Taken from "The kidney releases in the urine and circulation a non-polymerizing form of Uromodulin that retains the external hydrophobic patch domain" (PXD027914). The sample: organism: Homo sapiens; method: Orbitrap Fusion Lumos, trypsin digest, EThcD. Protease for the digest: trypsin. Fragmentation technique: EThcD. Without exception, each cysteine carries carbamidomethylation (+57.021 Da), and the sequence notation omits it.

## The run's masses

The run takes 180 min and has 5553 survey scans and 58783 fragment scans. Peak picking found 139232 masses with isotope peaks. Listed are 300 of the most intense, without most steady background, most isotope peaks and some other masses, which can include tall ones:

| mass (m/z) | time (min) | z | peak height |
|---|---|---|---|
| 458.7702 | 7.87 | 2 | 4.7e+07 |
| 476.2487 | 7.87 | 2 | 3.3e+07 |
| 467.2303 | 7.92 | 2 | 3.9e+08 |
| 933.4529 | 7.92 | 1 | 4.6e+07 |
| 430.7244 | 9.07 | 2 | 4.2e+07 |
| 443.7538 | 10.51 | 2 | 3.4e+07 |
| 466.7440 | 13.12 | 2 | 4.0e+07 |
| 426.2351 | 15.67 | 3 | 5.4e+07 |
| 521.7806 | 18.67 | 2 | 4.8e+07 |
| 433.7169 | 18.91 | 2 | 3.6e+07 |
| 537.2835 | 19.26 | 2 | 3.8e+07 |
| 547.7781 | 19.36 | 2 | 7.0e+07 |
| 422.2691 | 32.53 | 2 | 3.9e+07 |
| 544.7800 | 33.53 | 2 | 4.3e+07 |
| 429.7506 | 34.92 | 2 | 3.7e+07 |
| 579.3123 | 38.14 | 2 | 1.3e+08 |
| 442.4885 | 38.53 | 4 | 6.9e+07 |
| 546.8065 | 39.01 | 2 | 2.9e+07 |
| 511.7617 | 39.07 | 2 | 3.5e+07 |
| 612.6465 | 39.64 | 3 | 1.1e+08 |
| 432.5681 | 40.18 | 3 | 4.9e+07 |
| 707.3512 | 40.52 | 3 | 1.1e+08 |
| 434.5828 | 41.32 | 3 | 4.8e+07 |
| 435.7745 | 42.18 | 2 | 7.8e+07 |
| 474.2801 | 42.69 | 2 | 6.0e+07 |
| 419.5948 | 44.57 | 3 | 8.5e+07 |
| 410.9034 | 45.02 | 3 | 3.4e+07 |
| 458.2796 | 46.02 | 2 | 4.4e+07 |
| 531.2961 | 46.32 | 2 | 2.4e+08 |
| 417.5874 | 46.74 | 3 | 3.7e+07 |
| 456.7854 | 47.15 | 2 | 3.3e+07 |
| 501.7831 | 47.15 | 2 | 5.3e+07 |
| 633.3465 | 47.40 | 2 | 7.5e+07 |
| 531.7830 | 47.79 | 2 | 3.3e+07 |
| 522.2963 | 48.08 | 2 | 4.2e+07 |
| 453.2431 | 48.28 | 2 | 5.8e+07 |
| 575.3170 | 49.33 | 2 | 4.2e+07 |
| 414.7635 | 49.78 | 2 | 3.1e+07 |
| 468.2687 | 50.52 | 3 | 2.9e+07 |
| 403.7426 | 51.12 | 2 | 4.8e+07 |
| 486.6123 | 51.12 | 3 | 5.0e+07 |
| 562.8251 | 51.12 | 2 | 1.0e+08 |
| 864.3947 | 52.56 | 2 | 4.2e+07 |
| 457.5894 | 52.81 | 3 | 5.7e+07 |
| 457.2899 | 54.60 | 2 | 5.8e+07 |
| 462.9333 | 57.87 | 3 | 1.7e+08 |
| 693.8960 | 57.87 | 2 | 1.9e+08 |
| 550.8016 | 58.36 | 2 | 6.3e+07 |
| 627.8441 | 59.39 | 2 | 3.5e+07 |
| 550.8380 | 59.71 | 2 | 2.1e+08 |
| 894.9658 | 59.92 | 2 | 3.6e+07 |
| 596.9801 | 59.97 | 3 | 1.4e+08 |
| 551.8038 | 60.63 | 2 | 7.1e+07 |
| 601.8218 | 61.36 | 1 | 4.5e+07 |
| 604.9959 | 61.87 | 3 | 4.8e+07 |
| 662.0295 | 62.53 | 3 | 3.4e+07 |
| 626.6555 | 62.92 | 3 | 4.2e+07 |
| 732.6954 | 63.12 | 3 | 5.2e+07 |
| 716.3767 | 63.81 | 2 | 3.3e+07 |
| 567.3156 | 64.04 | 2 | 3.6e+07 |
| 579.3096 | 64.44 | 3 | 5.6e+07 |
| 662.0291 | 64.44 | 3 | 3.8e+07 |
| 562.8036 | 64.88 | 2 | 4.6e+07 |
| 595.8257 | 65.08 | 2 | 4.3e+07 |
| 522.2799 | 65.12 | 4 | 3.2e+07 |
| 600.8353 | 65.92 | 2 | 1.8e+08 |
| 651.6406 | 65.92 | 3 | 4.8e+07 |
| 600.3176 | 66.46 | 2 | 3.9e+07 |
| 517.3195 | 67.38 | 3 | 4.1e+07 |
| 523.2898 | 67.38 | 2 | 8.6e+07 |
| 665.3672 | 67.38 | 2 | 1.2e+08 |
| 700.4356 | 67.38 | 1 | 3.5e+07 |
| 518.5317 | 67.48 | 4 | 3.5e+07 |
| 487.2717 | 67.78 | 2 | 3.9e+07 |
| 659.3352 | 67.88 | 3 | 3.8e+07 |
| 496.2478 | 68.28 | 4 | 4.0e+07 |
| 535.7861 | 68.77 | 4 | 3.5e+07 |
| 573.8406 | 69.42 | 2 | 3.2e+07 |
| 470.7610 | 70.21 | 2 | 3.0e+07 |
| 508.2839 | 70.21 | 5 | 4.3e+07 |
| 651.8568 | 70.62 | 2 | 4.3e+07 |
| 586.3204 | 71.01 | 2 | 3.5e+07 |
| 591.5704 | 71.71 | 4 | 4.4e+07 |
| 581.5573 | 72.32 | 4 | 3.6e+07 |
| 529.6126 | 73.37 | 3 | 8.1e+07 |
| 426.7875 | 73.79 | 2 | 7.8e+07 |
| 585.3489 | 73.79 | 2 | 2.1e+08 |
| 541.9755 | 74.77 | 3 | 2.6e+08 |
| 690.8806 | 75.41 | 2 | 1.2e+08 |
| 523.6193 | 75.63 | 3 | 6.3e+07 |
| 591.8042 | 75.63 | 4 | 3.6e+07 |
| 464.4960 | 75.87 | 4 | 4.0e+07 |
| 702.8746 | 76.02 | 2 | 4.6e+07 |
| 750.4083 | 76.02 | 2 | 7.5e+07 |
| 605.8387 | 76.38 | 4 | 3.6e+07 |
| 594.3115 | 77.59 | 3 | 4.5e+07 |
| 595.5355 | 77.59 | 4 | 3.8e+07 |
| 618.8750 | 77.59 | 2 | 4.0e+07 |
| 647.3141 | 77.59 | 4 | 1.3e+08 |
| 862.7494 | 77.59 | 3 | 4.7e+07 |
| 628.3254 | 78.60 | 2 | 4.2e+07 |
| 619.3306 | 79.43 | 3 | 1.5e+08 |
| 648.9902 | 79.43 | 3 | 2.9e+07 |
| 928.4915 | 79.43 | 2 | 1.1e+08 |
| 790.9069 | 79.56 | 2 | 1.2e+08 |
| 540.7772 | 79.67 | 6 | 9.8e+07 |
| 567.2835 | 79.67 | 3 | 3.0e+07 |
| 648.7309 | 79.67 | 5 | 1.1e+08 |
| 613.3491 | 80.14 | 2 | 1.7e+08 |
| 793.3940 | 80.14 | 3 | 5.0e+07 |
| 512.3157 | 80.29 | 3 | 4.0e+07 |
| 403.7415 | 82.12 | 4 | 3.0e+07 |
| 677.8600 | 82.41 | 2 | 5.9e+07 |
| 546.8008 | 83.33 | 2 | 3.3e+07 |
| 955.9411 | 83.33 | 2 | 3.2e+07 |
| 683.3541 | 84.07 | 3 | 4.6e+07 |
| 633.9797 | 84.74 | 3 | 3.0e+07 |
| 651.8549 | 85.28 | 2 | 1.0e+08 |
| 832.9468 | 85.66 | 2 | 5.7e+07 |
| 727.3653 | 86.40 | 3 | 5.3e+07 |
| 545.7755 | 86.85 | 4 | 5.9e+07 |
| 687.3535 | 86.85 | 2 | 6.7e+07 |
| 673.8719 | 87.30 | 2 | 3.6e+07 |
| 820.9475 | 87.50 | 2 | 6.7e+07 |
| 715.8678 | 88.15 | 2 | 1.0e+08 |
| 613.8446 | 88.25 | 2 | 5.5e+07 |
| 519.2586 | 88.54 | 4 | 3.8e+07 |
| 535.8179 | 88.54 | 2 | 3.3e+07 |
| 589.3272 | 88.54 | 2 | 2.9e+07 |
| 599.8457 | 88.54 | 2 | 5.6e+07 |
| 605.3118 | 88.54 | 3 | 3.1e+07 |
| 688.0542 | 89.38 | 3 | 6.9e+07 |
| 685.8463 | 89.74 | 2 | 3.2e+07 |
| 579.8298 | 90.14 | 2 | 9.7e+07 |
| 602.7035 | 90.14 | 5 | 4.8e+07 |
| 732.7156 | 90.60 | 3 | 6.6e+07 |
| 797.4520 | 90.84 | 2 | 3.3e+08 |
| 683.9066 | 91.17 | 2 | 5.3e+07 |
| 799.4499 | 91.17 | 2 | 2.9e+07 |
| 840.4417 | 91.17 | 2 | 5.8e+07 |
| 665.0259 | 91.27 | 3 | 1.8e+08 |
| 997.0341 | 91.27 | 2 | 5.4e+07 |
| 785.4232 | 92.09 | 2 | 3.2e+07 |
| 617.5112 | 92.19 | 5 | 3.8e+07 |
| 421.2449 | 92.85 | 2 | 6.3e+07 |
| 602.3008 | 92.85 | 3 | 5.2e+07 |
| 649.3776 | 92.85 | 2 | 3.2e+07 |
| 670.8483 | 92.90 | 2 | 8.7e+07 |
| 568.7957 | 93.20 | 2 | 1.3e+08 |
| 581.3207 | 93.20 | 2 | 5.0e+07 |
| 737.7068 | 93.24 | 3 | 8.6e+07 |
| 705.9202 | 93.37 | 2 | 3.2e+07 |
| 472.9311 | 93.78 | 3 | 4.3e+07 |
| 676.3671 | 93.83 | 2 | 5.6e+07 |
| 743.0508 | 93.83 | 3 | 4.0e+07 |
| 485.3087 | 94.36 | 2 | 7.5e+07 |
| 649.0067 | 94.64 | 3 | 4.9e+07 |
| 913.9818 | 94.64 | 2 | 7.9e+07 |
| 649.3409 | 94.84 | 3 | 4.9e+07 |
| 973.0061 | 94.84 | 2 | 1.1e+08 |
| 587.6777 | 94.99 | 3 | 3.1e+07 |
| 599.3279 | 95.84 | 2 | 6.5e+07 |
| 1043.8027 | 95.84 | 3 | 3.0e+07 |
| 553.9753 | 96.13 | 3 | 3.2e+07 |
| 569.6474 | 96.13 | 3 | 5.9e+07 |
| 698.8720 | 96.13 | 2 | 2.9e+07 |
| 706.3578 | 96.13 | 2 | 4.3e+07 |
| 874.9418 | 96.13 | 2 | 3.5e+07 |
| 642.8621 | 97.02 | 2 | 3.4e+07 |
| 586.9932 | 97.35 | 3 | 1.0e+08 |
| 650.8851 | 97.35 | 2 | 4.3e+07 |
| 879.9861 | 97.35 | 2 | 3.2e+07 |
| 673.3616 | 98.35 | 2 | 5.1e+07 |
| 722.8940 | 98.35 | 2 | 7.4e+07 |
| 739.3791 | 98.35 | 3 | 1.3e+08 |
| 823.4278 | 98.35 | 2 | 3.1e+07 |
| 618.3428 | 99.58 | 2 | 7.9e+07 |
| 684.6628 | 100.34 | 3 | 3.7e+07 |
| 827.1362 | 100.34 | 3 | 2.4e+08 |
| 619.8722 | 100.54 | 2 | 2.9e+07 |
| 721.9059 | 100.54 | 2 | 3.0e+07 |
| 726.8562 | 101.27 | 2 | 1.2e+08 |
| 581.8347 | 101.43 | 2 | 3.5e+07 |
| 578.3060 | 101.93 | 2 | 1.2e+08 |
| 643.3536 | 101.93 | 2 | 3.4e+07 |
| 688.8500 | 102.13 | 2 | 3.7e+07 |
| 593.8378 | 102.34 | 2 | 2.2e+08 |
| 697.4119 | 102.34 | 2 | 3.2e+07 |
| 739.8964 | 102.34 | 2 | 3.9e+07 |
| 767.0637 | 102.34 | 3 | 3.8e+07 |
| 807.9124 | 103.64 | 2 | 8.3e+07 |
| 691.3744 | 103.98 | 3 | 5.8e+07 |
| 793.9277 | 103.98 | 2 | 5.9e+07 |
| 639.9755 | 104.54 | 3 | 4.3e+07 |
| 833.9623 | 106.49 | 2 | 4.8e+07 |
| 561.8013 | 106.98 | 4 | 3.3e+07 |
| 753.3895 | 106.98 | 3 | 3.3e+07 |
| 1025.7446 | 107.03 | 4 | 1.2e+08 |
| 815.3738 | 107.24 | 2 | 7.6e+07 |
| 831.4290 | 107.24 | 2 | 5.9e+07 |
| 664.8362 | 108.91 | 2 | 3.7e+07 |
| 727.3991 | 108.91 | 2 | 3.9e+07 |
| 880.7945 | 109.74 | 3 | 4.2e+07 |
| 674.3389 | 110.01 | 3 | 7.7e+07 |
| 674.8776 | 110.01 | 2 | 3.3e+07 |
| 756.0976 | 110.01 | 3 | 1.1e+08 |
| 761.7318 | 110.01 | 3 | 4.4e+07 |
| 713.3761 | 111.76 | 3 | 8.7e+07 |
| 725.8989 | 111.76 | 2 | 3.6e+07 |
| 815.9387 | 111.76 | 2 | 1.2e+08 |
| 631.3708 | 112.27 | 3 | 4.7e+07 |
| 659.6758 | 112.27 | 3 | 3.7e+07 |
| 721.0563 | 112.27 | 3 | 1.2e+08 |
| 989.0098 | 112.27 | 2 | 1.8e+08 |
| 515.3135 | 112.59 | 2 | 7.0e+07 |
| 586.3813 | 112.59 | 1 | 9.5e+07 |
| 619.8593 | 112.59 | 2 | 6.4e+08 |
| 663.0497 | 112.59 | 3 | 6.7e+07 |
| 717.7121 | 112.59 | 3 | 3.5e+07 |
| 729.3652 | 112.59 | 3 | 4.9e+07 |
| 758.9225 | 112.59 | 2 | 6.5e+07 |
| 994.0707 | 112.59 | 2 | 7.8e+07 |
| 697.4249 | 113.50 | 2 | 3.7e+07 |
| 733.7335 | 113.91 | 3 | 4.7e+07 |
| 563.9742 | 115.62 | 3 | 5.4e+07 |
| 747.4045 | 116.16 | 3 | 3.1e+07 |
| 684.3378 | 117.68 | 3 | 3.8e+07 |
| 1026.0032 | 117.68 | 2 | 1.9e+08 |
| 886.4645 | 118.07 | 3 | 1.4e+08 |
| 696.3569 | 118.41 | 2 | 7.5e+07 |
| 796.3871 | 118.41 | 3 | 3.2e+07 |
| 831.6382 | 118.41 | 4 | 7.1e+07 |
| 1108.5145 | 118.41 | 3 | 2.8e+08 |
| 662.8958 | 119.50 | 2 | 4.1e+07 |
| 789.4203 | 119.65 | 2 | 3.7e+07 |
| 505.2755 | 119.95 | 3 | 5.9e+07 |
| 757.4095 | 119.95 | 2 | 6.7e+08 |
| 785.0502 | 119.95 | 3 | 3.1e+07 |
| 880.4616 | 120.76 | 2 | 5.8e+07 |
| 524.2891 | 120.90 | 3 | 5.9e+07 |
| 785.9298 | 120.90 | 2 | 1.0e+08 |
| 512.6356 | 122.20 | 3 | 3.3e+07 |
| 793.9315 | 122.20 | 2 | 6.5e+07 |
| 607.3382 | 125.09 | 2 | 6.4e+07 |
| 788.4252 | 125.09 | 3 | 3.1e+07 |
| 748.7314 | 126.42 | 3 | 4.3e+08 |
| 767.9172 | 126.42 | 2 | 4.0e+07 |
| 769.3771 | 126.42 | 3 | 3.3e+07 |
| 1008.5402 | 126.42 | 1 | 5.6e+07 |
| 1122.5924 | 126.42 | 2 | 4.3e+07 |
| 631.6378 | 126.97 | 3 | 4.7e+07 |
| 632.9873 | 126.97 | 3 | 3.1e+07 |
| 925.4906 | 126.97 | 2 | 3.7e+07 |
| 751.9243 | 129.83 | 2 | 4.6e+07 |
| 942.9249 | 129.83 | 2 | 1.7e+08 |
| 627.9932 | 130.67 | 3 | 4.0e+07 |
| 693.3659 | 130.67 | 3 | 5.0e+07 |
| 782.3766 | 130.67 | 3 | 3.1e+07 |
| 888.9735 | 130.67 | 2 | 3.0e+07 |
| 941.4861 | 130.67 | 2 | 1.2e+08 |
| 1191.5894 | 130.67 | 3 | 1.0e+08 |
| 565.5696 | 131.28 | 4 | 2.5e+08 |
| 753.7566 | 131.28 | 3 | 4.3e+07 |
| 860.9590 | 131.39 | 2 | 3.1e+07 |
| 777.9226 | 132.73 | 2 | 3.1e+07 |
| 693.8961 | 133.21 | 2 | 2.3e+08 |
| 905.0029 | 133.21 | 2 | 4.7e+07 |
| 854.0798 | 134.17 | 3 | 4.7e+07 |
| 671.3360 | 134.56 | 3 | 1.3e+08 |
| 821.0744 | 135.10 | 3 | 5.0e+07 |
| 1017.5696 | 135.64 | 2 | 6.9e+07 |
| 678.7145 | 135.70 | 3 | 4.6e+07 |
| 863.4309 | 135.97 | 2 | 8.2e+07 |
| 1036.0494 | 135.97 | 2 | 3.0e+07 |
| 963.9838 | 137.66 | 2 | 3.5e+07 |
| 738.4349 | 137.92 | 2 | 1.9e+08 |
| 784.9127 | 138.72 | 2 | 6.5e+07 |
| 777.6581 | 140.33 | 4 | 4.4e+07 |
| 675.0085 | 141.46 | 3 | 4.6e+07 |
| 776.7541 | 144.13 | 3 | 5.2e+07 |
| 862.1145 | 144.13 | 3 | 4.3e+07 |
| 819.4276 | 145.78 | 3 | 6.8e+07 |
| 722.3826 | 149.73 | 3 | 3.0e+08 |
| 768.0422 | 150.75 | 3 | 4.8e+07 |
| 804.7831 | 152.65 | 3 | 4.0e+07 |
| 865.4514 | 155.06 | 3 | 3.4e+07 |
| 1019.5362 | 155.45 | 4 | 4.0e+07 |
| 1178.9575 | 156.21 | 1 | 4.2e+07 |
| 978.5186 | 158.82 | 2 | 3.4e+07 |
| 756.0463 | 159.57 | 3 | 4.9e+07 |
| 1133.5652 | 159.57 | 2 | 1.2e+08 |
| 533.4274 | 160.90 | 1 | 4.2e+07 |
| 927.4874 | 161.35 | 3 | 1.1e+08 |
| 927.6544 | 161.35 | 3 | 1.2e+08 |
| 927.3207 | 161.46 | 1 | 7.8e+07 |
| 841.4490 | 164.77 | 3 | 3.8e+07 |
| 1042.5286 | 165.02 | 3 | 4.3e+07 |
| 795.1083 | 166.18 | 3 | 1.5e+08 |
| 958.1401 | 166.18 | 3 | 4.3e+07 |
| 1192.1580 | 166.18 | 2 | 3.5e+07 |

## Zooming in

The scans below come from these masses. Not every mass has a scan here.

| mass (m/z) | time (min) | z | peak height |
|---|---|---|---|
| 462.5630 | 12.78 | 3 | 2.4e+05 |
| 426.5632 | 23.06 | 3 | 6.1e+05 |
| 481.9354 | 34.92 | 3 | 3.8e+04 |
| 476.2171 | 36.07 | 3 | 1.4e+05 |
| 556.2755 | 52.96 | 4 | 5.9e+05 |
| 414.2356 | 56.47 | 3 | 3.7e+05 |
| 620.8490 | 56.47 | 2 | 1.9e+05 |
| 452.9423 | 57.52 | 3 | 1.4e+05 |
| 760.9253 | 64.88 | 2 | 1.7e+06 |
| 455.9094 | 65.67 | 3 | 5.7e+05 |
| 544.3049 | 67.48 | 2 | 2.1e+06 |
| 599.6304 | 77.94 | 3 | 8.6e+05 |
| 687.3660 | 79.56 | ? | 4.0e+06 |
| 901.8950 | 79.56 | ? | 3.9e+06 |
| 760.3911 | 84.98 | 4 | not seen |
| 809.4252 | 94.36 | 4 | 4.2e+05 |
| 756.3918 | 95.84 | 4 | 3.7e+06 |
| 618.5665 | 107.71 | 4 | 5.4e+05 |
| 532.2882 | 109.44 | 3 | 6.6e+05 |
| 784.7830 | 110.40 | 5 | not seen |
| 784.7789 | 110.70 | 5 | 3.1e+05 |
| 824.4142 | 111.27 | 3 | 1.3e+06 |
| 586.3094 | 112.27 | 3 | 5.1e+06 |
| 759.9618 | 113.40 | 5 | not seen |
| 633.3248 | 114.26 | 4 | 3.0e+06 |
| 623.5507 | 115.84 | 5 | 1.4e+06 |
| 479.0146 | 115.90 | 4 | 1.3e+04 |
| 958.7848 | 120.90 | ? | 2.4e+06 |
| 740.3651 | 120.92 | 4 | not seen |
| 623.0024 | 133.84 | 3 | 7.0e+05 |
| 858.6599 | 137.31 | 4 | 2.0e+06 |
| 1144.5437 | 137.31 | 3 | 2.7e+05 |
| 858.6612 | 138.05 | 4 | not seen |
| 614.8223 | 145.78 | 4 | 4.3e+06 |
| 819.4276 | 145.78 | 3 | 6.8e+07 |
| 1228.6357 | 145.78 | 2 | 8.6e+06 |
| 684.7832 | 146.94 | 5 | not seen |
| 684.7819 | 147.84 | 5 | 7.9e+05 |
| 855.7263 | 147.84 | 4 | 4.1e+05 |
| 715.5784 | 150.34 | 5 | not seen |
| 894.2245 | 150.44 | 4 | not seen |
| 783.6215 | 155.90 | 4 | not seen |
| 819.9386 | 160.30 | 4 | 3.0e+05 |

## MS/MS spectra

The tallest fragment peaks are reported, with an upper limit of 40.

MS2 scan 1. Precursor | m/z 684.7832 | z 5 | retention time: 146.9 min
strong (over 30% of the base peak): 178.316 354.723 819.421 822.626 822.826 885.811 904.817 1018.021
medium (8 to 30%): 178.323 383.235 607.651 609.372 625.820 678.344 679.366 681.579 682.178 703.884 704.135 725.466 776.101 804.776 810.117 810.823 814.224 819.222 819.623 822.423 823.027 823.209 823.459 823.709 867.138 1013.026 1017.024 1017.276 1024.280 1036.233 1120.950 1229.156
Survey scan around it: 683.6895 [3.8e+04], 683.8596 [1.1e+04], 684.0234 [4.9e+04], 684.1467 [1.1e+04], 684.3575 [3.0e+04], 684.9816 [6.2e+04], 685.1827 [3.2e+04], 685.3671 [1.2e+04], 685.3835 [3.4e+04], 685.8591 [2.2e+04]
Top candidate: NKPVAVVGGGNTAVEEALYLANIASTVTLVHRR
Est. probability: 0.60
Runners-up: none
Identified fragments:
776.101,y21+++
885.811,y25+++
904.817,y26+++
609.372,b6+
354.723,b7++
383.235,b8++
725.466,c7+
1036.233,c31+++

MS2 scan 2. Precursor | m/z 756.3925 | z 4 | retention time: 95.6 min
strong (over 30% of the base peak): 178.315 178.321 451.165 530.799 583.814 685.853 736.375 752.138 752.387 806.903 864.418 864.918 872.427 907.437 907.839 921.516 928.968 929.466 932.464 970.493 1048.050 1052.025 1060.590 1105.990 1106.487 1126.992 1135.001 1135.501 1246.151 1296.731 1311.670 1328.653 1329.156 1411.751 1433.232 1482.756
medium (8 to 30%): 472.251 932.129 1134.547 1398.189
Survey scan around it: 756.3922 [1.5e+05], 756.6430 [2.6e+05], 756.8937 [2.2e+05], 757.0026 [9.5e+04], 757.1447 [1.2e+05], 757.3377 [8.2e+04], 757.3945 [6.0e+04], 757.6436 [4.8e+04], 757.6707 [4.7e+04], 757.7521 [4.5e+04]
Top candidate: VLHTLPQDYVIDNQEGVREPLGMSGVR
Est. probability: 0.99
Runners-up: none
Identified fragments:
872.427,y16++
928.968,y17++
929.466,z9+
685.853,z13++
806.903,z15++
864.418,z16++
970.493,z18++
1052.025,z19++
1329.156,z24++
932.129,z25+++
583.814,b10++
736.375,b19+++
921.516,c8+
1296.731,c11+
1411.751,c12+
1048.050,c18++
1246.151,c22++
1311.670,c23++
1433.232,c26++
1328.653,y24-NH3++
752.138,p-NH3++++
752.387,p-NH3++++ isotope
864.918,z16++ isotope
932.464,z25+++ isotope

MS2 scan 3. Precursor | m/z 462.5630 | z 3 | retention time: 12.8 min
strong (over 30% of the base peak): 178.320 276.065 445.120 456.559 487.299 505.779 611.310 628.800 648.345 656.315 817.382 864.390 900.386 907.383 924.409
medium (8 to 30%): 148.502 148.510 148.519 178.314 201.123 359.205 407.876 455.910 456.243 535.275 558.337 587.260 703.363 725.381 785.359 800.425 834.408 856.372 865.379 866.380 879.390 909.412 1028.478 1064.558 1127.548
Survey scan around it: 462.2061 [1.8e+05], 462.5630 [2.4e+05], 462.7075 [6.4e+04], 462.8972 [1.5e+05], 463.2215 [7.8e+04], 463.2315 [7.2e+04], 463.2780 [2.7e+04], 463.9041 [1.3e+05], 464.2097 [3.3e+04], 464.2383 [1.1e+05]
Top candidate: QSCPPTPDKVEK
Est. probability: 0.99
Runners-up: none
Identified fragments:
505.779,y9++
359.205,z3+
487.299,z4+
800.425,z7+
587.260,c5+
785.359,c7+
900.386,c8+
1028.478,c9+
1127.548,c10+
628.800,c11++
456.559,p-H2O+++

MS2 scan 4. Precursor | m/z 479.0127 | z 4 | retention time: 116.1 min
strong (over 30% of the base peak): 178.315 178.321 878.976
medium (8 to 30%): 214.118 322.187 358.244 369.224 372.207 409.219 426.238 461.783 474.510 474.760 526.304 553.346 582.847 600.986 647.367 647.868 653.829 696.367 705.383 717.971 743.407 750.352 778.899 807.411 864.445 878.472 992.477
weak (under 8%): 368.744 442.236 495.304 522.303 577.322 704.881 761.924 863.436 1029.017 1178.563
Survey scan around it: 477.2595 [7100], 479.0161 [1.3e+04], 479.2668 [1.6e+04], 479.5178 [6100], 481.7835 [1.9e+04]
Top candidate: LGIGHIKWELEDLSFR
Est. probability: 0.99
Runners-up: none
Identified fragments:
322.187,y2+
409.219,y3+
522.303,y4+
750.352,z6+
863.436,z7+
992.477,z8+
1178.563,z9+
653.829,z10++
778.899,z12++
807.411,z13++
426.238,b11+++
696.367,b12++
358.244,c4+
495.304,c5+
368.744,c7++
461.783,c8++
526.304,c9++
582.847,c10++
647.367,c11++
704.881,c12++
878.472,c15++
864.445,z7+H+
474.510,p-H2O++++
474.760,p-NH3++++
647.868,c11++ isotope
878.976,c15++ isotope

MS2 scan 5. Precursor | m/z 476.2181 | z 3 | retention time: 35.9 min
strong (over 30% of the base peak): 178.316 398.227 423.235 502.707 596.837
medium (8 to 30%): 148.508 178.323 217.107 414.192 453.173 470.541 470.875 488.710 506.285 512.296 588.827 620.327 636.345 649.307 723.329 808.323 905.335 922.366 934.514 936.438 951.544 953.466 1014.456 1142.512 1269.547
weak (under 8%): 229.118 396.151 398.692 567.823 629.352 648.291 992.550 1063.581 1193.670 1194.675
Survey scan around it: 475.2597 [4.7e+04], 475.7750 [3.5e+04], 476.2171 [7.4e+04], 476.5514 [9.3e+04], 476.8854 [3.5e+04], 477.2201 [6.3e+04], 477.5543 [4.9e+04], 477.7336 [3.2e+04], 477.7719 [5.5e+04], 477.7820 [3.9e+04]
Top candidate: MHQAYCNVFTR
Est. probability: 0.99
Runners-up: none
Identified fragments:
423.235,y3+
636.345,y5+
398.692,y6++
506.285,z4+
620.327,z5+
1014.456,z8+
1142.512,z9+
396.151,b6++
905.335,b7+
453.173,b7++
502.707,b8++
414.192,c3+
648.291,c5+
808.323,c6+
922.366,c7+
1269.547,c10+
470.541,p-NH3+++
470.875,p-NH3+++ isotope

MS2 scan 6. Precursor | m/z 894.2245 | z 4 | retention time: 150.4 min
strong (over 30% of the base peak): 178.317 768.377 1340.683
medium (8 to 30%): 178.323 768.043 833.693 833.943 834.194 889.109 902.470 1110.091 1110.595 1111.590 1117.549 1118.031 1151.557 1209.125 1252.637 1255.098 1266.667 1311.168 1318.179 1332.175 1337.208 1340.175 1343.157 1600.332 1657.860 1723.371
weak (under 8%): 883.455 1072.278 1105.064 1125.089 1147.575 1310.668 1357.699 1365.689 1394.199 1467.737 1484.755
Top candidate: RSDLNEGLRPAMEVWAHVQSLPEPGFAVVALGK
Est. probability: 0.90
Runners-up: none
Identified fragments:
1337.208,z25++
1600.332,z30++
1657.860,z31++
1340.683,b12+
902.470,c8+
1357.699,c12+
1147.575,c20++
1252.637,c22++
1365.689,c24++
1394.199,c25++
1467.737,c26++

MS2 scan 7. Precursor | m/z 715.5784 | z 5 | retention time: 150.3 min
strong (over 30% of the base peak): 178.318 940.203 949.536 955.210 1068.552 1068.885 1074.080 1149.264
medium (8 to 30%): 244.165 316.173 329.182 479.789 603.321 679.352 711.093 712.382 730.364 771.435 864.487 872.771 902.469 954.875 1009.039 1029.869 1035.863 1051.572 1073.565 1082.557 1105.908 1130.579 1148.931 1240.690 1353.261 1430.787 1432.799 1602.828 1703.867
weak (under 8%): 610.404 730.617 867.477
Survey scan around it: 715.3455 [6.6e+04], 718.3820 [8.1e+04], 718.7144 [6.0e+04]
Top candidate: RSDLNEGLRPAMEVWAHVQSLPEPGFAVVALGK
Est. probability: 0.60
Runners-up: none
Identified fragments:
244.165,y5++
479.789,y10++
872.771,b23+++
603.321,c5+
902.469,c8+
679.352,c12++
1068.552,c29+++
1148.931,c32+++
1068.885,c29+++ isotope
1149.264,c32+++ isotope

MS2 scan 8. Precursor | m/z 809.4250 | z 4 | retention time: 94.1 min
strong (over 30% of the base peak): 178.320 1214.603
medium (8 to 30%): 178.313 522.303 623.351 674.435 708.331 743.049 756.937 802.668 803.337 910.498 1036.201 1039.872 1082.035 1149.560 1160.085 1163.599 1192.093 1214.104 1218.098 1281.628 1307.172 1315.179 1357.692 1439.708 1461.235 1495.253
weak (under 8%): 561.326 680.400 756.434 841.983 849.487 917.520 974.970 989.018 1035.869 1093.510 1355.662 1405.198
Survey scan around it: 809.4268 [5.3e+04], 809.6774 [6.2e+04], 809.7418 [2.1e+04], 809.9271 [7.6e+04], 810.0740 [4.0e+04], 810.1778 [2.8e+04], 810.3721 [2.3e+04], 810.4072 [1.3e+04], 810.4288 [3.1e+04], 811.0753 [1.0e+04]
Top candidate: TKFQTLSSDGNAATDVSHATIRDQFVLLAK
Est. probability: 0.90
Runners-up: none
Identified fragments:
756.434,y13++
849.487,y15++
1315.179,y25++
674.435,z6+
917.520,z8+
561.326,z15+++
1163.599,z22++
1307.172,z25++
1357.692,z26++
1495.253,z28++
1039.872,z29+++
522.303,c4+
623.351,c5+
910.498,c8+
1439.708,c14+
974.970,c19++
1082.035,c21++
1160.085,c22++
1281.628,c24++
1461.235,c27++
1035.869,c29+++
756.937,y13++ isotope
1036.201,c29+++ isotope

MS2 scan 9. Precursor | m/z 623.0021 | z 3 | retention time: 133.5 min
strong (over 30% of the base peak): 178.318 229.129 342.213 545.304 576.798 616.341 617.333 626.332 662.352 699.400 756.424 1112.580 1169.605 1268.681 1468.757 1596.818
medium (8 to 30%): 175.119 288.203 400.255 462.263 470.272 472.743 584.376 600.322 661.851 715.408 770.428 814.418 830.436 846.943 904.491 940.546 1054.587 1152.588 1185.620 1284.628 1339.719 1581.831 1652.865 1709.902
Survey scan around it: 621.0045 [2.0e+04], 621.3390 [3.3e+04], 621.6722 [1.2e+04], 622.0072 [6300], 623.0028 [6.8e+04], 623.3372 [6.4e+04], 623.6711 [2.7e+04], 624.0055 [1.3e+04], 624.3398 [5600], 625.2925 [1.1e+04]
Top candidate: TPALLADGLANDVAEQLR
Est. probability: 0.99
Runners-up: none
Identified fragments:
175.119,y1+
288.203,y2+
545.304,y4+
616.341,y5+
715.408,y6+
830.436,y7+
472.743,y8++
1185.620,y11+
600.322,z5+
814.418,z7+
1112.580,z10+
1284.628,z12+
1581.831,z15+
1652.865,z16+
1152.588,b12+
400.255,c4+
584.376,c6+
699.400,c7+
756.424,c8+
940.546,c10+
1054.587,c11+
1169.605,c12+
1268.681,c13+
1339.719,c14+
1468.757,c15+
1596.818,c16+
1709.902,c17+

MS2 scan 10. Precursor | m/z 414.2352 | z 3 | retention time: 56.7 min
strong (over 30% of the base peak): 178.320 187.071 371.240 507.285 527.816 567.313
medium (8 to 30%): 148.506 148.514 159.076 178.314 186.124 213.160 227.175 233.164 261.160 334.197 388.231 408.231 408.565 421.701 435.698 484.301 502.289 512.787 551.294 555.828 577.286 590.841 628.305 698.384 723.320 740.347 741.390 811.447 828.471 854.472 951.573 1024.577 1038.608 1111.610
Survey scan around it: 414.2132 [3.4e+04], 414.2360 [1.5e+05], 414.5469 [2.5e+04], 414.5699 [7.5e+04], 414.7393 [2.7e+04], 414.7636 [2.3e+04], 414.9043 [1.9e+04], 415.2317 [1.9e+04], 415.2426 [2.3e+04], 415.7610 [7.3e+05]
Top candidate: DASSIHLLAVSK
Est. probability: 0.99
Runners-up: none
Identified fragments:
484.301,y9++
527.816,y10++
388.231,z4+
951.573,z9+
1038.608,z10+
187.071,b2+
628.305,c6+
741.390,c7+
854.472,c8+
1024.577,c10+
512.787,c10++
1111.610,c11+
159.076,a2+
408.231,p-H2O+++
227.175,internal LL
408.565,p-H2O+++ isotope

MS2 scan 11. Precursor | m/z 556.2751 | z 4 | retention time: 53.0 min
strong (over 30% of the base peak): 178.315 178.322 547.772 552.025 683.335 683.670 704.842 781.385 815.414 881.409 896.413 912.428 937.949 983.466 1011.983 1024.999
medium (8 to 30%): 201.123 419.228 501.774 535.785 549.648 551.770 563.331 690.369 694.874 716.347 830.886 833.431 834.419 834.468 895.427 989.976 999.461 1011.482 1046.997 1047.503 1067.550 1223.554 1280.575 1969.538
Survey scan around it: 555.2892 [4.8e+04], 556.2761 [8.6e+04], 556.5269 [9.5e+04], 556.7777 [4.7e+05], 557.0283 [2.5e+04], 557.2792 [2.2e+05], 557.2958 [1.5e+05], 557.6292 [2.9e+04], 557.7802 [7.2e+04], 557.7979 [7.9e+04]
Top candidate: GTQFHAGYGVGMGKDHTLFAK
Est. probability: 0.99
Runners-up: none
Identified fragments:
563.331,z5+
815.414,z7+
683.335,z19+++
716.347,c7+
1223.554,c12+
1280.575,c13+
704.842,c14++
830.886,c16++
881.409,c17++
937.949,c18++
1011.482,c19++
1046.997,c20++
201.123,y2-NH3+
551.770,p-H2O++++
552.025,p-H2O++++ isotope
683.670,z19+++ isotope
1011.983,c19++ isotope
1047.503,c20++ isotope

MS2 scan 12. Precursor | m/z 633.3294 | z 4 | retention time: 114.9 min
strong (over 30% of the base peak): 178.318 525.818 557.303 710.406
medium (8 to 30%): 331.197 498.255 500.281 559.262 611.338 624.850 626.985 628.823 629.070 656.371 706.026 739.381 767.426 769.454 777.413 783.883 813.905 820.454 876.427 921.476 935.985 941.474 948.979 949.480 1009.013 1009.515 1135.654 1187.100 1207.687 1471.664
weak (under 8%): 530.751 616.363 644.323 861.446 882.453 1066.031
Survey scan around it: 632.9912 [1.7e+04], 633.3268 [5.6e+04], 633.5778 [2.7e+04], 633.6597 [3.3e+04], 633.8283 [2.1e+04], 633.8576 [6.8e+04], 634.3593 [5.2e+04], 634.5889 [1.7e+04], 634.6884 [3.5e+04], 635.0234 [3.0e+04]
Top candidate: DSLVCVLGNHDLHLLAAGNNIER
Est. probability: 0.90
Runners-up: none
Identified fragments:
706.026,y19+++
861.446,c8+
1009.013,c19++
1066.031,c20++
1187.100,c22++
628.823,p-H2O++++
629.070,p-NH3++++
1009.515,c19++ isotope
Apparently also in the isolation window: DTPLALVGDPLR [z=2] - b5+ 498.255, y4+ 500.281, y5+ 557.303, b6+ 611.338, y6+ 656.371, b7+ 710.406, b8+ 767.426, y7+ 769.454, b9+ 882.453

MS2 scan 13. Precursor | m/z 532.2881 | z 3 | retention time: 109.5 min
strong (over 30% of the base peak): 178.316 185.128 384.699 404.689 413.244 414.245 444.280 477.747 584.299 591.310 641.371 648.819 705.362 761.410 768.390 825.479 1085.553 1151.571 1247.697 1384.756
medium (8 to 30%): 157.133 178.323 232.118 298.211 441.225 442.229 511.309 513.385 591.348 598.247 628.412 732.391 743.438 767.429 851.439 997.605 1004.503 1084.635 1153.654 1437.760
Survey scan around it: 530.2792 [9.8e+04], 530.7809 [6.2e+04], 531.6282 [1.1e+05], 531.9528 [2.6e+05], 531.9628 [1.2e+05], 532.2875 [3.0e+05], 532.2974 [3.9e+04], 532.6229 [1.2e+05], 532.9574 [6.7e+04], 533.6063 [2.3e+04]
Top candidate: ALLEFLVPPSYHHA picked at isotope +1
Est. probability: 0.90
Runners-up: none
Identified fragments:
404.689,y7++
584.299,y10++
648.819,y11++
705.362,y12++
598.247,z5+
1004.503,z9+
1151.571,z10+
185.128,b2+
298.211,b3+
444.280,c4+
591.348,c5+
997.605,c9+
1084.635,c10+
1247.697,c11+
1384.756,c12+
761.410,c13++
157.133,a2+

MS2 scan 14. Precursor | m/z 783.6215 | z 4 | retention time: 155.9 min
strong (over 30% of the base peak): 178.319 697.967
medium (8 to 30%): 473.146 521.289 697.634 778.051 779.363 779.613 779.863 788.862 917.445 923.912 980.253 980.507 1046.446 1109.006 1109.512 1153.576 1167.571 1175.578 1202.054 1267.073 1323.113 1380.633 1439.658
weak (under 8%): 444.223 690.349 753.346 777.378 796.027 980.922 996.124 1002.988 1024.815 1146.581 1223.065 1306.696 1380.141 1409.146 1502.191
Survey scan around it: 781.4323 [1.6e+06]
Top candidate: THLFGDLDHSMFSAGPDDFPVVELNGWK
Est. probability: 0.90
Runners-up: none
Identified fragments:
521.289,y9++
1109.006,z20++
1223.065,z22++
697.634,b19+++
796.027,b22+++
753.346,c13++
788.862,c14++
980.922,c18++
1202.054,c22++
1323.113,c24++
1380.141,c25++
779.363,p-NH3++++
697.967,b19+++ isotope
779.613,p-NH3++++ isotope
779.863,p-NH3++++ 2nd isotope
1109.512,z20++ isotope
1380.633,c25++ isotope

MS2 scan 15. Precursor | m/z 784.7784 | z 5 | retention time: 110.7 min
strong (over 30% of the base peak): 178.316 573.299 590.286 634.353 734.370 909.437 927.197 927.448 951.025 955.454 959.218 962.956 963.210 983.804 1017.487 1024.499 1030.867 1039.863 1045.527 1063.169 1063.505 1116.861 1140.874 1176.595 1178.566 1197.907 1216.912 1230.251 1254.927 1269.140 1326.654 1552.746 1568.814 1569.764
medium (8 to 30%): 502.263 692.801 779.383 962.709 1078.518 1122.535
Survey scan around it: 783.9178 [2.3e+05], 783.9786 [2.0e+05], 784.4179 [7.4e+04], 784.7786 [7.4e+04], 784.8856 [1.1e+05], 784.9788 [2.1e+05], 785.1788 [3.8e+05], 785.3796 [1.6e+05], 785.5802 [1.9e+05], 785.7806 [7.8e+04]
Top candidate: SQAPTADYAQVHDLQGAWVTPGLIDCHTHTVFGGNR
Est. probability: 0.90
Runners-up: none
Identified fragments:
734.370,z7+
1078.518,z29+++
1116.861,z30+++
1230.251,z34+++
502.263,c5+
573.299,c6+
1269.140,c24++
1326.654,c25++
983.804,c27+++
1017.487,c28+++
1063.169,c29+++
1197.907,c33+++
1216.912,c34+++
1254.927,c35+++
1063.505,c29+++ isotope

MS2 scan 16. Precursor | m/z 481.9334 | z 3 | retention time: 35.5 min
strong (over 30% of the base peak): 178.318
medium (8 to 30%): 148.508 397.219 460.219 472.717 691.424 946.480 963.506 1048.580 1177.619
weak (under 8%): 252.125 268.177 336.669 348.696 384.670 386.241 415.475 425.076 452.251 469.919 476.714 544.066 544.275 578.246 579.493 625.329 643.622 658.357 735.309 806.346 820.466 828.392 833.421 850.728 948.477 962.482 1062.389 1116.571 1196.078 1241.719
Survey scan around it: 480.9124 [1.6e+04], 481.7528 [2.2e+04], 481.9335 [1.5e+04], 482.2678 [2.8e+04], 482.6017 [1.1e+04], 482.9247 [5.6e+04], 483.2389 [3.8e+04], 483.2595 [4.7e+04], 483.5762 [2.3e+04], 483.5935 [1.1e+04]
Top candidate: IHEEVEKFSVVK
Est. probability: 0.90
Runners-up: none
Identified fragments:
691.424,z6+
820.466,z7+
1048.580,z9+
1177.619,z10+
268.177,c2+
397.219,c3+
625.329,c5+
1116.571,c9+

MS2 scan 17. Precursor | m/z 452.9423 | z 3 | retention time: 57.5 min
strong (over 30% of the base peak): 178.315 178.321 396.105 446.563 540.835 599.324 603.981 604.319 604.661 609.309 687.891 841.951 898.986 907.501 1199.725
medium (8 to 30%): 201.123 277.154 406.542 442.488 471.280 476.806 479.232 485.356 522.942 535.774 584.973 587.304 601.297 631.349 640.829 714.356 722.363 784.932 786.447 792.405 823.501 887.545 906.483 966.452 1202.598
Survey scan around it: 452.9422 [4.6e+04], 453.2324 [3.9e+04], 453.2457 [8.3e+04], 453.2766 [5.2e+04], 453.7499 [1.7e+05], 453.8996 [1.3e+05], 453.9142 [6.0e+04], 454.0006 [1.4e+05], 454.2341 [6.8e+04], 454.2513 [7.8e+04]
Top candidate: YIQLRPVAGIAR
Est. probability: 0.90
Runners-up: none
Identified fragments:
476.806,y9++
540.835,y10++
471.280,z5+
823.501,z8+
277.154,b2+
887.545,c7+
1199.725,c11+

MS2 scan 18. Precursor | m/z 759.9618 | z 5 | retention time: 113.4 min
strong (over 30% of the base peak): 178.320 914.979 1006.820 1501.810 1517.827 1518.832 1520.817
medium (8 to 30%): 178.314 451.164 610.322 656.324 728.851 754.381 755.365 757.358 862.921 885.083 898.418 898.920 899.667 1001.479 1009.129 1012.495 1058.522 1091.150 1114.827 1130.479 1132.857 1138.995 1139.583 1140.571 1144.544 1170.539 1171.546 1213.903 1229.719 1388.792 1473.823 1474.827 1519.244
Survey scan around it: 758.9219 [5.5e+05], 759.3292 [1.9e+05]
Top candidate: no peptide assigned

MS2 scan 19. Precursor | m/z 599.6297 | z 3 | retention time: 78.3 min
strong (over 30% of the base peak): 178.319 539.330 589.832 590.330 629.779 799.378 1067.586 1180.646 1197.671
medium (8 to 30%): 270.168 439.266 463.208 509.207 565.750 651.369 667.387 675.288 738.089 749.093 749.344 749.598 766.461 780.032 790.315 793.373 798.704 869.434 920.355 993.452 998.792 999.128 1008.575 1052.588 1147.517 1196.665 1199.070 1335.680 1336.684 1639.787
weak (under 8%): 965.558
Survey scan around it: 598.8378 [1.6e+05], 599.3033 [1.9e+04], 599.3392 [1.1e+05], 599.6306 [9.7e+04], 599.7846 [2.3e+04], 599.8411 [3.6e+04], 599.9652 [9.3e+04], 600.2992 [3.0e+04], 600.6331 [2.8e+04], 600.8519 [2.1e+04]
Top candidate: RCEDPDFPLQPPIGR
Est. probability: 0.99
Runners-up: none
Identified fragments:
539.330,y5+
270.168,y5++
667.387,y6+
439.266,y8++
651.369,z6+
1008.575,z9+
1335.680,z12+
920.355,b7+
509.207,b8++
565.750,b9++
629.779,b10++
463.208,c3+
675.288,c5+
790.315,c6+
1147.517,c9+
1639.787,c14+
1336.684,z12+H+

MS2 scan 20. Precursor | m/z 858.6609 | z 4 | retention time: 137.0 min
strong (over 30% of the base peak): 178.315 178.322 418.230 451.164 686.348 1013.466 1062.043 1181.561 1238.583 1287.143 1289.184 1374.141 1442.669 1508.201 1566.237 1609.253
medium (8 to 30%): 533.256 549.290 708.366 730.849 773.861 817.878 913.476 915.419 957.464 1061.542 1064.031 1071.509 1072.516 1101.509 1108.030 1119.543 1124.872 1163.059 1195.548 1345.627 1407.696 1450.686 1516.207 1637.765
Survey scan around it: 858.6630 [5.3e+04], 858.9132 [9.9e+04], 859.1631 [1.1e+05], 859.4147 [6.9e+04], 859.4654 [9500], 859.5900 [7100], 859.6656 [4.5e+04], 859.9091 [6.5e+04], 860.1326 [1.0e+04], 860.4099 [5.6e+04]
Top candidate: ISAEDEAFIDSLVTPGHSSSPGFNDVGHFVSGR
Est. probability: 0.99
Runners-up: none
Identified fragments:
1516.207,y29++
549.290,z5+
686.348,z6+
957.464,z9+
1071.509,z10+
773.861,z15++
1013.466,z20++
1119.543,z22++
1163.059,z23++
1450.686,z28++
1508.201,z29++
1101.509,z32+++
418.230,c4+
533.256,c5+
1195.548,c11+
1407.696,c13+
1108.030,c22++
1181.561,c23++
1238.583,c24++
1345.627,c26++
1374.141,c27++
1442.669,c28++
1609.253,c31++
1637.765,c32++
1072.516,z10+H+

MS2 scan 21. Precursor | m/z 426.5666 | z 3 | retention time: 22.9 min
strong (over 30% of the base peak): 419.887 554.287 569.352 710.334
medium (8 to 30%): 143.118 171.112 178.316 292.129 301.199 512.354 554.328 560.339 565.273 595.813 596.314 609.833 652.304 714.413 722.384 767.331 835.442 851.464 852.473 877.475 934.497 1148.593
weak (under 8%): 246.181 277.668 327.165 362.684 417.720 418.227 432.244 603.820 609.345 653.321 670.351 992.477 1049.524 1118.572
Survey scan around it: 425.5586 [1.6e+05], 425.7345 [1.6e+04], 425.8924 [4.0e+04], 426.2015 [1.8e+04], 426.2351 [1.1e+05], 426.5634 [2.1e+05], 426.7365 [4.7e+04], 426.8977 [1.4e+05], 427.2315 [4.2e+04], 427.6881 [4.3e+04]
Top candidate: AEAAPAAAAPAPAAK
Est. probability: 0.90
Runners-up: none
Identified fragments:
554.328,y6+
277.668,y6++
603.820,y14++
609.345,z7+
595.813,z14++
653.321,b8+
670.351,c8+
1148.593,c14+
596.314,z14++ isotope

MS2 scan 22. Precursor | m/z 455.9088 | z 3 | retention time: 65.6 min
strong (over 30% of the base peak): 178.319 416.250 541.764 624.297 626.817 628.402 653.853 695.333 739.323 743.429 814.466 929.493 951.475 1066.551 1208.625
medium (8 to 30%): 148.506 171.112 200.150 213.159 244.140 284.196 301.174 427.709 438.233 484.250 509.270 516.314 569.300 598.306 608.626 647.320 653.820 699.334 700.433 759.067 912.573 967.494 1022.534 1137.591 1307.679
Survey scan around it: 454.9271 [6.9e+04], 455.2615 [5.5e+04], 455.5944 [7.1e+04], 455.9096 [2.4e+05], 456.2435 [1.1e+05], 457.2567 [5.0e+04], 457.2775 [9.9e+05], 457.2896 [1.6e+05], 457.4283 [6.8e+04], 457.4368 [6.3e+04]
Top candidate: LGIDLVDADHAAR
Est. probability: 0.99
Runners-up: none
Identified fragments:
427.709,y8++
967.494,y9+
484.250,y9++
541.764,y10++
598.306,y11++
626.817,y12++
301.174,z3+
438.233,z4+
624.297,z6+
739.323,z7+
951.475,z9+
171.112,b2+
284.196,b3+
416.250,c4+
628.402,c6+
743.429,c7+
814.466,c8+
929.493,c9+
1066.551,c10+
1137.591,c11+
569.300,c11++
1208.625,c12+
213.159,internal LV

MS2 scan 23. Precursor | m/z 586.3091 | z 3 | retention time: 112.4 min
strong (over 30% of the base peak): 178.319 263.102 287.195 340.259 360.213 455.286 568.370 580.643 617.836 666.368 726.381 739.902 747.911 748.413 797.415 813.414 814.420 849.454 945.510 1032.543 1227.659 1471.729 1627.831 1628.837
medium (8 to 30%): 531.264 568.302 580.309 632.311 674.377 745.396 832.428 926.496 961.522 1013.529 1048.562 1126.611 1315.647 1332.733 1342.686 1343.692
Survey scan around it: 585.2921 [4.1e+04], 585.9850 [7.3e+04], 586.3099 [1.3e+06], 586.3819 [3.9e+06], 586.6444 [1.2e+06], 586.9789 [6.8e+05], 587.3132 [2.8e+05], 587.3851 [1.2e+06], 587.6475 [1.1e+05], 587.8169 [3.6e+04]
Top candidate: FDFLVSSLSITDERK
Est. probability: 0.99
Runners-up: none
Identified fragments:
961.522,y8+
1048.562,y9+
568.302,y10++
617.836,y11++
674.377,y12++
747.911,y13++
287.195,z2+
531.264,z4+
632.311,z5+
745.396,z6+
832.428,z7+
945.510,z8+
1032.543,z9+
666.368,z12++
739.902,z13++
797.415,z14++
263.102,b2+
726.381,c6+
813.414,c7+
926.496,c8+
1013.529,c9+
1126.611,c10+
1227.659,c11+
1342.686,c12+
1471.729,c13+
1627.831,c14+
814.420,c14++
1332.733,z12+H+
580.309,p-H2O+++
580.643,p-H2O+++ isotope
748.413,y13++ isotope
1343.692,c12+ isotope
1628.837,c14+ isotope

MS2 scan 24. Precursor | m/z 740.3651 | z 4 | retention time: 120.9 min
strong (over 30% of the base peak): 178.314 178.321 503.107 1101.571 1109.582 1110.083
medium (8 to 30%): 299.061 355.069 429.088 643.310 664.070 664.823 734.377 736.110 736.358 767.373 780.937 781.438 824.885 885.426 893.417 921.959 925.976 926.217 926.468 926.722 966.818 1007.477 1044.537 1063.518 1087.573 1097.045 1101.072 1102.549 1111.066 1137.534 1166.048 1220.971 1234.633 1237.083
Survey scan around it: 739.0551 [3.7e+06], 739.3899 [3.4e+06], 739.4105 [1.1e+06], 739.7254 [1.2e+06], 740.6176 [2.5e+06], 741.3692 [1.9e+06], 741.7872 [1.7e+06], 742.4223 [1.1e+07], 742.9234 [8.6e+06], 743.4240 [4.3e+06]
Top candidate: SSVSQALCALNGATAIEGDSFHPAANIEK
Est. probability: 0.60
Runners-up: none
Identified fragments:
643.310,y12++
1063.518,y21++
1166.048,c23++
1237.083,c25++
736.110,p-NH3++++
736.358,p-NH3++++ isotope

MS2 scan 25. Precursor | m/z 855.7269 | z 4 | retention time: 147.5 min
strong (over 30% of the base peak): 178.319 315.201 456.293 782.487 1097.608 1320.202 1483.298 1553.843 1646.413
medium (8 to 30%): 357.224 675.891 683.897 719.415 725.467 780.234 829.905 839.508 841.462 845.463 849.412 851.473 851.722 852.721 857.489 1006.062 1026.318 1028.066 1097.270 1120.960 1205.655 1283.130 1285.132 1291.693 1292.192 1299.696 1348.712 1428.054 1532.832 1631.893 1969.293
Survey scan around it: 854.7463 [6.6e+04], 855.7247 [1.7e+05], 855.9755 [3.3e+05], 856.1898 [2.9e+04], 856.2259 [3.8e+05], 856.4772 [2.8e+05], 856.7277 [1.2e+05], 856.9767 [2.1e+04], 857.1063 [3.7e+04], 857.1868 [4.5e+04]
Top candidate: NKPVAVVGGGNTAVEEALYLANIASTVTLVHRR
Est. probability: 0.90
Runners-up: none
Identified fragments:
683.897,y12++
719.415,y13++
857.489,y15++
1299.696,y24++
315.201,z2+
675.891,z12++
1006.062,z18++
1291.693,z24++
1348.712,z26++
1483.298,z29++
1532.832,z30++
1097.270,z32+++
1320.202,b27++
357.224,c3+
456.293,c4+
725.467,c7+
782.487,c8+
839.508,c9+
1553.843,c31++
1631.893,c32++
1205.655,y22-NH3++
851.473,p-NH3++++
851.722,p-NH3++++ isotope
1097.608,z32+++ isotope
1292.192,z24++ isotope

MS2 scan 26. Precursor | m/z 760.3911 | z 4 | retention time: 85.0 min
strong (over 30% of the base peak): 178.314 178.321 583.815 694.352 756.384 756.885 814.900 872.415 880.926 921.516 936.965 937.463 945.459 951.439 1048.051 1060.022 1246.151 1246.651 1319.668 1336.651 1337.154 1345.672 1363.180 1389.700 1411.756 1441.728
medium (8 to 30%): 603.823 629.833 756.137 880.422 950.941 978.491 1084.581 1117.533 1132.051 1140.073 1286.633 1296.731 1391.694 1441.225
Compared with scan 2, the neutral mass is about 15.99 Da heavier. The peaks in common include that scan's b10++, c8+, c11+, c12+, c18++ and c22++. Shifted by that mass, divided by the ion's charge: scan 2's c23++ to 1319.668, c26++ to 1441.225, y16++ to 880.422, y17++ to 936.965, z9+ to 945.459.
Top candidate: VLHTLPQDYVIDNQEGVREPLGM(ox)SGVR
Est. probability: 0.99
Runners-up: none
Identified fragments:
880.422,y16++
936.965,y17++
945.459,z9+
814.900,z15++
872.415,z16++
978.491,z18++
1060.022,z19++
1117.533,z20++
1286.633,z23++
1337.154,z24++
937.463,z25+++
583.815,b10++
921.516,c8+
1084.581,c9+
1296.731,c11+
1411.756,c12+
1048.051,c18++
1246.151,c22++
1319.668,c23++
1363.180,c24++
1391.694,c25++
1441.225,c26++
756.885,y14-H2O++
1336.651,y24-NH3++
1345.672,b24-H2O++
756.137,p-NH3++++
756.384,p-NH3++++ isotope
880.926,y16++ isotope
1246.651,c22++ isotope
1441.728,c26++ isotope

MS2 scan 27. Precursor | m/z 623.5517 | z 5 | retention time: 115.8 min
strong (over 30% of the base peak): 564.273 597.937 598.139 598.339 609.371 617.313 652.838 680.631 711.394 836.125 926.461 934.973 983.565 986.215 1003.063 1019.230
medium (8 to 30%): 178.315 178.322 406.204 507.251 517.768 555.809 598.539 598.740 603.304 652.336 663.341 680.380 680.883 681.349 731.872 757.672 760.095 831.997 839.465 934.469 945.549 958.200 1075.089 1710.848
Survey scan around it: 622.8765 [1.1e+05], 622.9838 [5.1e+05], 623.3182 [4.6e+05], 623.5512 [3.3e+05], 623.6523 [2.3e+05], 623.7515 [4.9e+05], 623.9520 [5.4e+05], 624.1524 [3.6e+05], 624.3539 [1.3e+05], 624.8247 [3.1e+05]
Top candidate: AGPAVPVNFLRPIIQADLDSGKHTQIVTR
Est. probability: 0.90
Runners-up: none
Identified fragments:
597.937,y27^5
555.809,z10++
711.394,z19+++
836.125,z22+++
958.200,z26+++
609.371,c7+
983.565,c10+
945.549,c18++
1003.063,c19++
1075.089,c21++
986.215,c28+++
598.139,y27^5 isotope
598.339,y27^5 2nd isotope
598.539,y27^5 3rd isotope

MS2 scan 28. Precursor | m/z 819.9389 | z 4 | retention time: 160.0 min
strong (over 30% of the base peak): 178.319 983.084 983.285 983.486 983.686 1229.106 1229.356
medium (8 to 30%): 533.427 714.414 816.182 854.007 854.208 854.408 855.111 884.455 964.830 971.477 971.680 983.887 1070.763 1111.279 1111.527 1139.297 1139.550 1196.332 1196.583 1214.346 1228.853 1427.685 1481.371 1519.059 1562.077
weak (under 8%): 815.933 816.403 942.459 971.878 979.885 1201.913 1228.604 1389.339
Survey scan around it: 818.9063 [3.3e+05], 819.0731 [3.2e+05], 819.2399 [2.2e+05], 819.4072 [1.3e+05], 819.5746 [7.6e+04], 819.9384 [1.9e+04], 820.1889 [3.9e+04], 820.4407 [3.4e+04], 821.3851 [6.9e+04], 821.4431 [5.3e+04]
Top candidate: IVHSADLPFTDLYTHLVLNDGQLSLEPLR
Est. probability: 0.60
Runners-up: none
Identified fragments:
714.414,y6+
1196.583,b11+
855.111,b23+++
964.830,b26+++

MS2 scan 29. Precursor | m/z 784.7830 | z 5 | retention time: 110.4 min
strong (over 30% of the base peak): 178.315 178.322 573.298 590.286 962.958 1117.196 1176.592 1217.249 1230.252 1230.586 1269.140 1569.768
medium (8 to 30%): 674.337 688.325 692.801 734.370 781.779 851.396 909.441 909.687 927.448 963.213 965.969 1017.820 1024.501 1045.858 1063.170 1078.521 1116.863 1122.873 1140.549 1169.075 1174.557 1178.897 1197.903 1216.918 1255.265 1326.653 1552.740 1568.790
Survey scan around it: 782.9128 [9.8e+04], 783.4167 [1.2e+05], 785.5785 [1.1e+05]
The same precursor as scan 15 and at about the same time. Shared peaks include scan 15's c25++, c29+++, c33+++, c34+++, z7+, z29+++, z30+++ and z34+++.
Top candidate: SQAPTADYAQVHDLQGAWVTPGLIDCHTHTVFGGNR
Est. probability: 0.90
Runners-up: none
Identified fragments:
734.370,z7+
1078.521,z29+++
1116.863,z30+++
1140.549,z31+++
1230.252,z34+++
573.298,c6+
688.325,c7+
851.396,c8+
1269.140,c24++
1326.653,c25++
1063.170,c29+++
1178.897,c32+++
1197.903,c33+++
1216.918,c34+++
1117.196,z30+++ isotope
1217.249,c34+++ isotope
1230.586,z34+++ isotope

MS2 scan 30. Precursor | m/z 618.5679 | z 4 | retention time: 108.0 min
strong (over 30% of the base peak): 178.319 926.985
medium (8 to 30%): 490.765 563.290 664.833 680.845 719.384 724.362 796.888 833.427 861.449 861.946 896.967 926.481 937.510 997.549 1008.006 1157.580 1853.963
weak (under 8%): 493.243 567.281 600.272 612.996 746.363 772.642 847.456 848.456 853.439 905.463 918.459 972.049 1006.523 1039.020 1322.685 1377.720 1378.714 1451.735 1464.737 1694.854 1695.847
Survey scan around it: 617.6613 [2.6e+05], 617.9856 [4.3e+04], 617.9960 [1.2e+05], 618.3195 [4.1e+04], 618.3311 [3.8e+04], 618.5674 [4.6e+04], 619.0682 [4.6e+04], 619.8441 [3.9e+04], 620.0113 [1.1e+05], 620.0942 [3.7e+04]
Top candidate: EHLAALMITYPSTHGVFEEGIR
Est. probability: 0.90
Runners-up: none
Identified fragments:
664.833,y12++
746.363,y13++
796.888,y14++
833.427,z7+
490.765,b9++
997.549,c9+
1008.006,c18++
1157.580,c21++
563.290,b10-H2O++

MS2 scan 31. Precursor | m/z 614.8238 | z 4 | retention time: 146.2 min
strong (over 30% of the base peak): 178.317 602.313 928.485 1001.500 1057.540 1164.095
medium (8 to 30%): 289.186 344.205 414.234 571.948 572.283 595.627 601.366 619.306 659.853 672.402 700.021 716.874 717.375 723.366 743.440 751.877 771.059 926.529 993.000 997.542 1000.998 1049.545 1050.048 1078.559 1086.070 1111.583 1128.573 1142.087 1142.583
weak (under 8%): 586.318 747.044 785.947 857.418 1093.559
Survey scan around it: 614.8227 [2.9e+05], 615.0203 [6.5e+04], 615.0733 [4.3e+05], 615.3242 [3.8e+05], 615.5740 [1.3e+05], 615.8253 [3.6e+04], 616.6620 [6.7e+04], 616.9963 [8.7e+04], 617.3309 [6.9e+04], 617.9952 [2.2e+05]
Top candidate: VGEGIEKPVDNFAEEVAAQLAAAK
Est. probability: 0.99
Runners-up: none
Identified fragments:
289.186,y3+
601.366,y6+
672.402,y7+
743.440,y8+
586.318,y12++
659.853,y13++
716.874,y14++
1086.070,y21++
344.205,z4+
928.485,z18++
993.000,z19++
1049.545,z20++
1142.583,z22++
857.418,b16++
602.313,c6+
414.234,c8++
926.529,c9+
751.877,c14++
1000.998,c19++
1128.573,c22++
1164.095,c23++
1142.087,y22-NH3++
717.375,y14++ isotope
1001.500,c19++ isotope
1050.048,z20++ isotope

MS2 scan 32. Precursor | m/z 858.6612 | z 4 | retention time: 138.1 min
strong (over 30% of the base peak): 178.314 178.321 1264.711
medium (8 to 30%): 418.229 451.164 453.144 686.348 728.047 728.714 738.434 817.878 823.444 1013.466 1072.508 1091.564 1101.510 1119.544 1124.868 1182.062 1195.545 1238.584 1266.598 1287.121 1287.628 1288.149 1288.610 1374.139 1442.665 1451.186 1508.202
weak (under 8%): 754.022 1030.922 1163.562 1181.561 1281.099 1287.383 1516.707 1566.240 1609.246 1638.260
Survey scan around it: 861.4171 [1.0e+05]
The same precursor as scan 20. Recurring here: that scan's c27++, c28++, c31++, z6+, z20++, z22++, z29++ and z32+++.
Top candidate: ISAEDEAFIDSLVTPGHSSSPGFNDVGHFVSGR
Est. probability: 0.90
Runners-up: none
Identified fragments:
686.348,z6+
1013.466,z20++
1119.544,z22++
1508.202,z29++
1101.510,z32+++
418.229,c4+
1195.545,c11+
1181.561,c23++
1238.584,c24++
1374.139,c27++
1442.665,c28++
1609.246,c31++
1072.508,z10+H+
1182.062,c23++ isotope

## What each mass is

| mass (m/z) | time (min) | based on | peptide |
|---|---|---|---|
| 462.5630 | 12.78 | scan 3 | QSCPPTPDKVEK |
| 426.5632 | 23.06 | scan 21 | AEAAPAAAAPAPAAK |
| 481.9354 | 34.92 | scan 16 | IHEEVEKFSVVK |
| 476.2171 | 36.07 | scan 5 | MHQAYCNVFTR |
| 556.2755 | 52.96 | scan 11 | GTQFHAGYGVGMGKDHTLFAK |
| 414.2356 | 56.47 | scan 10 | DASSIHLLAVSK |
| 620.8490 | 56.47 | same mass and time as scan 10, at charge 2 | DASSIHLLAVSK |
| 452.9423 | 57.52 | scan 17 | YIQLRPVAGIAR |
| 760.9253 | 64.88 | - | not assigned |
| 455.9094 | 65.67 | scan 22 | LGIDLVDADHAAR |
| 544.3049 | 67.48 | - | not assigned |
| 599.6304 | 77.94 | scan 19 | RCEDPDFPLQPPIGR |
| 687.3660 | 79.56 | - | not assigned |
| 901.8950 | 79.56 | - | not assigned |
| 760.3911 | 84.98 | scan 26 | VLHTLPQDYVIDNQEGVREPLGM(ox)SGVR |
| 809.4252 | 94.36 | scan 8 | TKFQTLSSDGNAATDVSHATIRDQFVLLAK |
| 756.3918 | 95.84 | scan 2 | VLHTLPQDYVIDNQEGVREPLGMSGVR |
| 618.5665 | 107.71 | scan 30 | EHLAALMITYPSTHGVFEEGIR |
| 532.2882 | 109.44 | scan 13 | ALLEFLVPPSYHHA picked at isotope +1 |
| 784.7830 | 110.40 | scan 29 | SQAPTADYAQVHDLQGAWVTPGLIDCHTHTVFGGNR |
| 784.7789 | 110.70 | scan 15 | SQAPTADYAQVHDLQGAWVTPGLIDCHTHTVFGGNR |
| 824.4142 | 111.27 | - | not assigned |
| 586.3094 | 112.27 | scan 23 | FDFLVSSLSITDERK |
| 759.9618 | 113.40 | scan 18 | not assigned |
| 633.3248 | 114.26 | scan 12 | DSLVCVLGNHDLHLLAAGNNIER |
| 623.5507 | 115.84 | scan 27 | AGPAVPVNFLRPIIQADLDSGKHTQIVTR |
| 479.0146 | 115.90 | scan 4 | LGIGHIKWELEDLSFR |
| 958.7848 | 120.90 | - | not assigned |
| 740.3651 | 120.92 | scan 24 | SSVSQALCALNGATAIEGDSFHPAANIEK (uncertain) |
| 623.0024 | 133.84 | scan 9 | TPALLADGLANDVAEQLR |
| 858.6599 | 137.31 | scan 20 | ISAEDEAFIDSLVTPGHSSSPGFNDVGHFVSGR |
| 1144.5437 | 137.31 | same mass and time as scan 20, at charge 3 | ISAEDEAFIDSLVTPGHSSSPGFNDVGHFVSGR |
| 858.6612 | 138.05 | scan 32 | ISAEDEAFIDSLVTPGHSSSPGFNDVGHFVSGR |
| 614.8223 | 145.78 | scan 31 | VGEGIEKPVDNFAEEVAAQLAAAK |
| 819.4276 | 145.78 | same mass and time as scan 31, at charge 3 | VGEGIEKPVDNFAEEVAAQLAAAK |
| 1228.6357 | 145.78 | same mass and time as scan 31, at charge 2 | VGEGIEKPVDNFAEEVAAQLAAAK |
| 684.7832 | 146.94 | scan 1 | NKPVAVVGGGNTAVEEALYLANIASTVTLVHRR (uncertain) |
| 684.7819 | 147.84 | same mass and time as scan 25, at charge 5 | NKPVAVVGGGNTAVEEALYLANIASTVTLVHRR |
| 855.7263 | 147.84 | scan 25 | NKPVAVVGGGNTAVEEALYLANIASTVTLVHRR |
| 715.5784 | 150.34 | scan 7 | RSDLNEGLRPAMEVWAHVQSLPEPGFAVVALGK (uncertain) |
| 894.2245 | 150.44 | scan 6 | RSDLNEGLRPAMEVWAHVQSLPEPGFAVVALGK |
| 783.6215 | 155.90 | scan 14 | THLFGDLDHSMFSAGPDDFPVVELNGWK |
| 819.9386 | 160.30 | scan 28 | IVHSADLPFTDLYTHLVLNDGQLSLEPLR (uncertain) |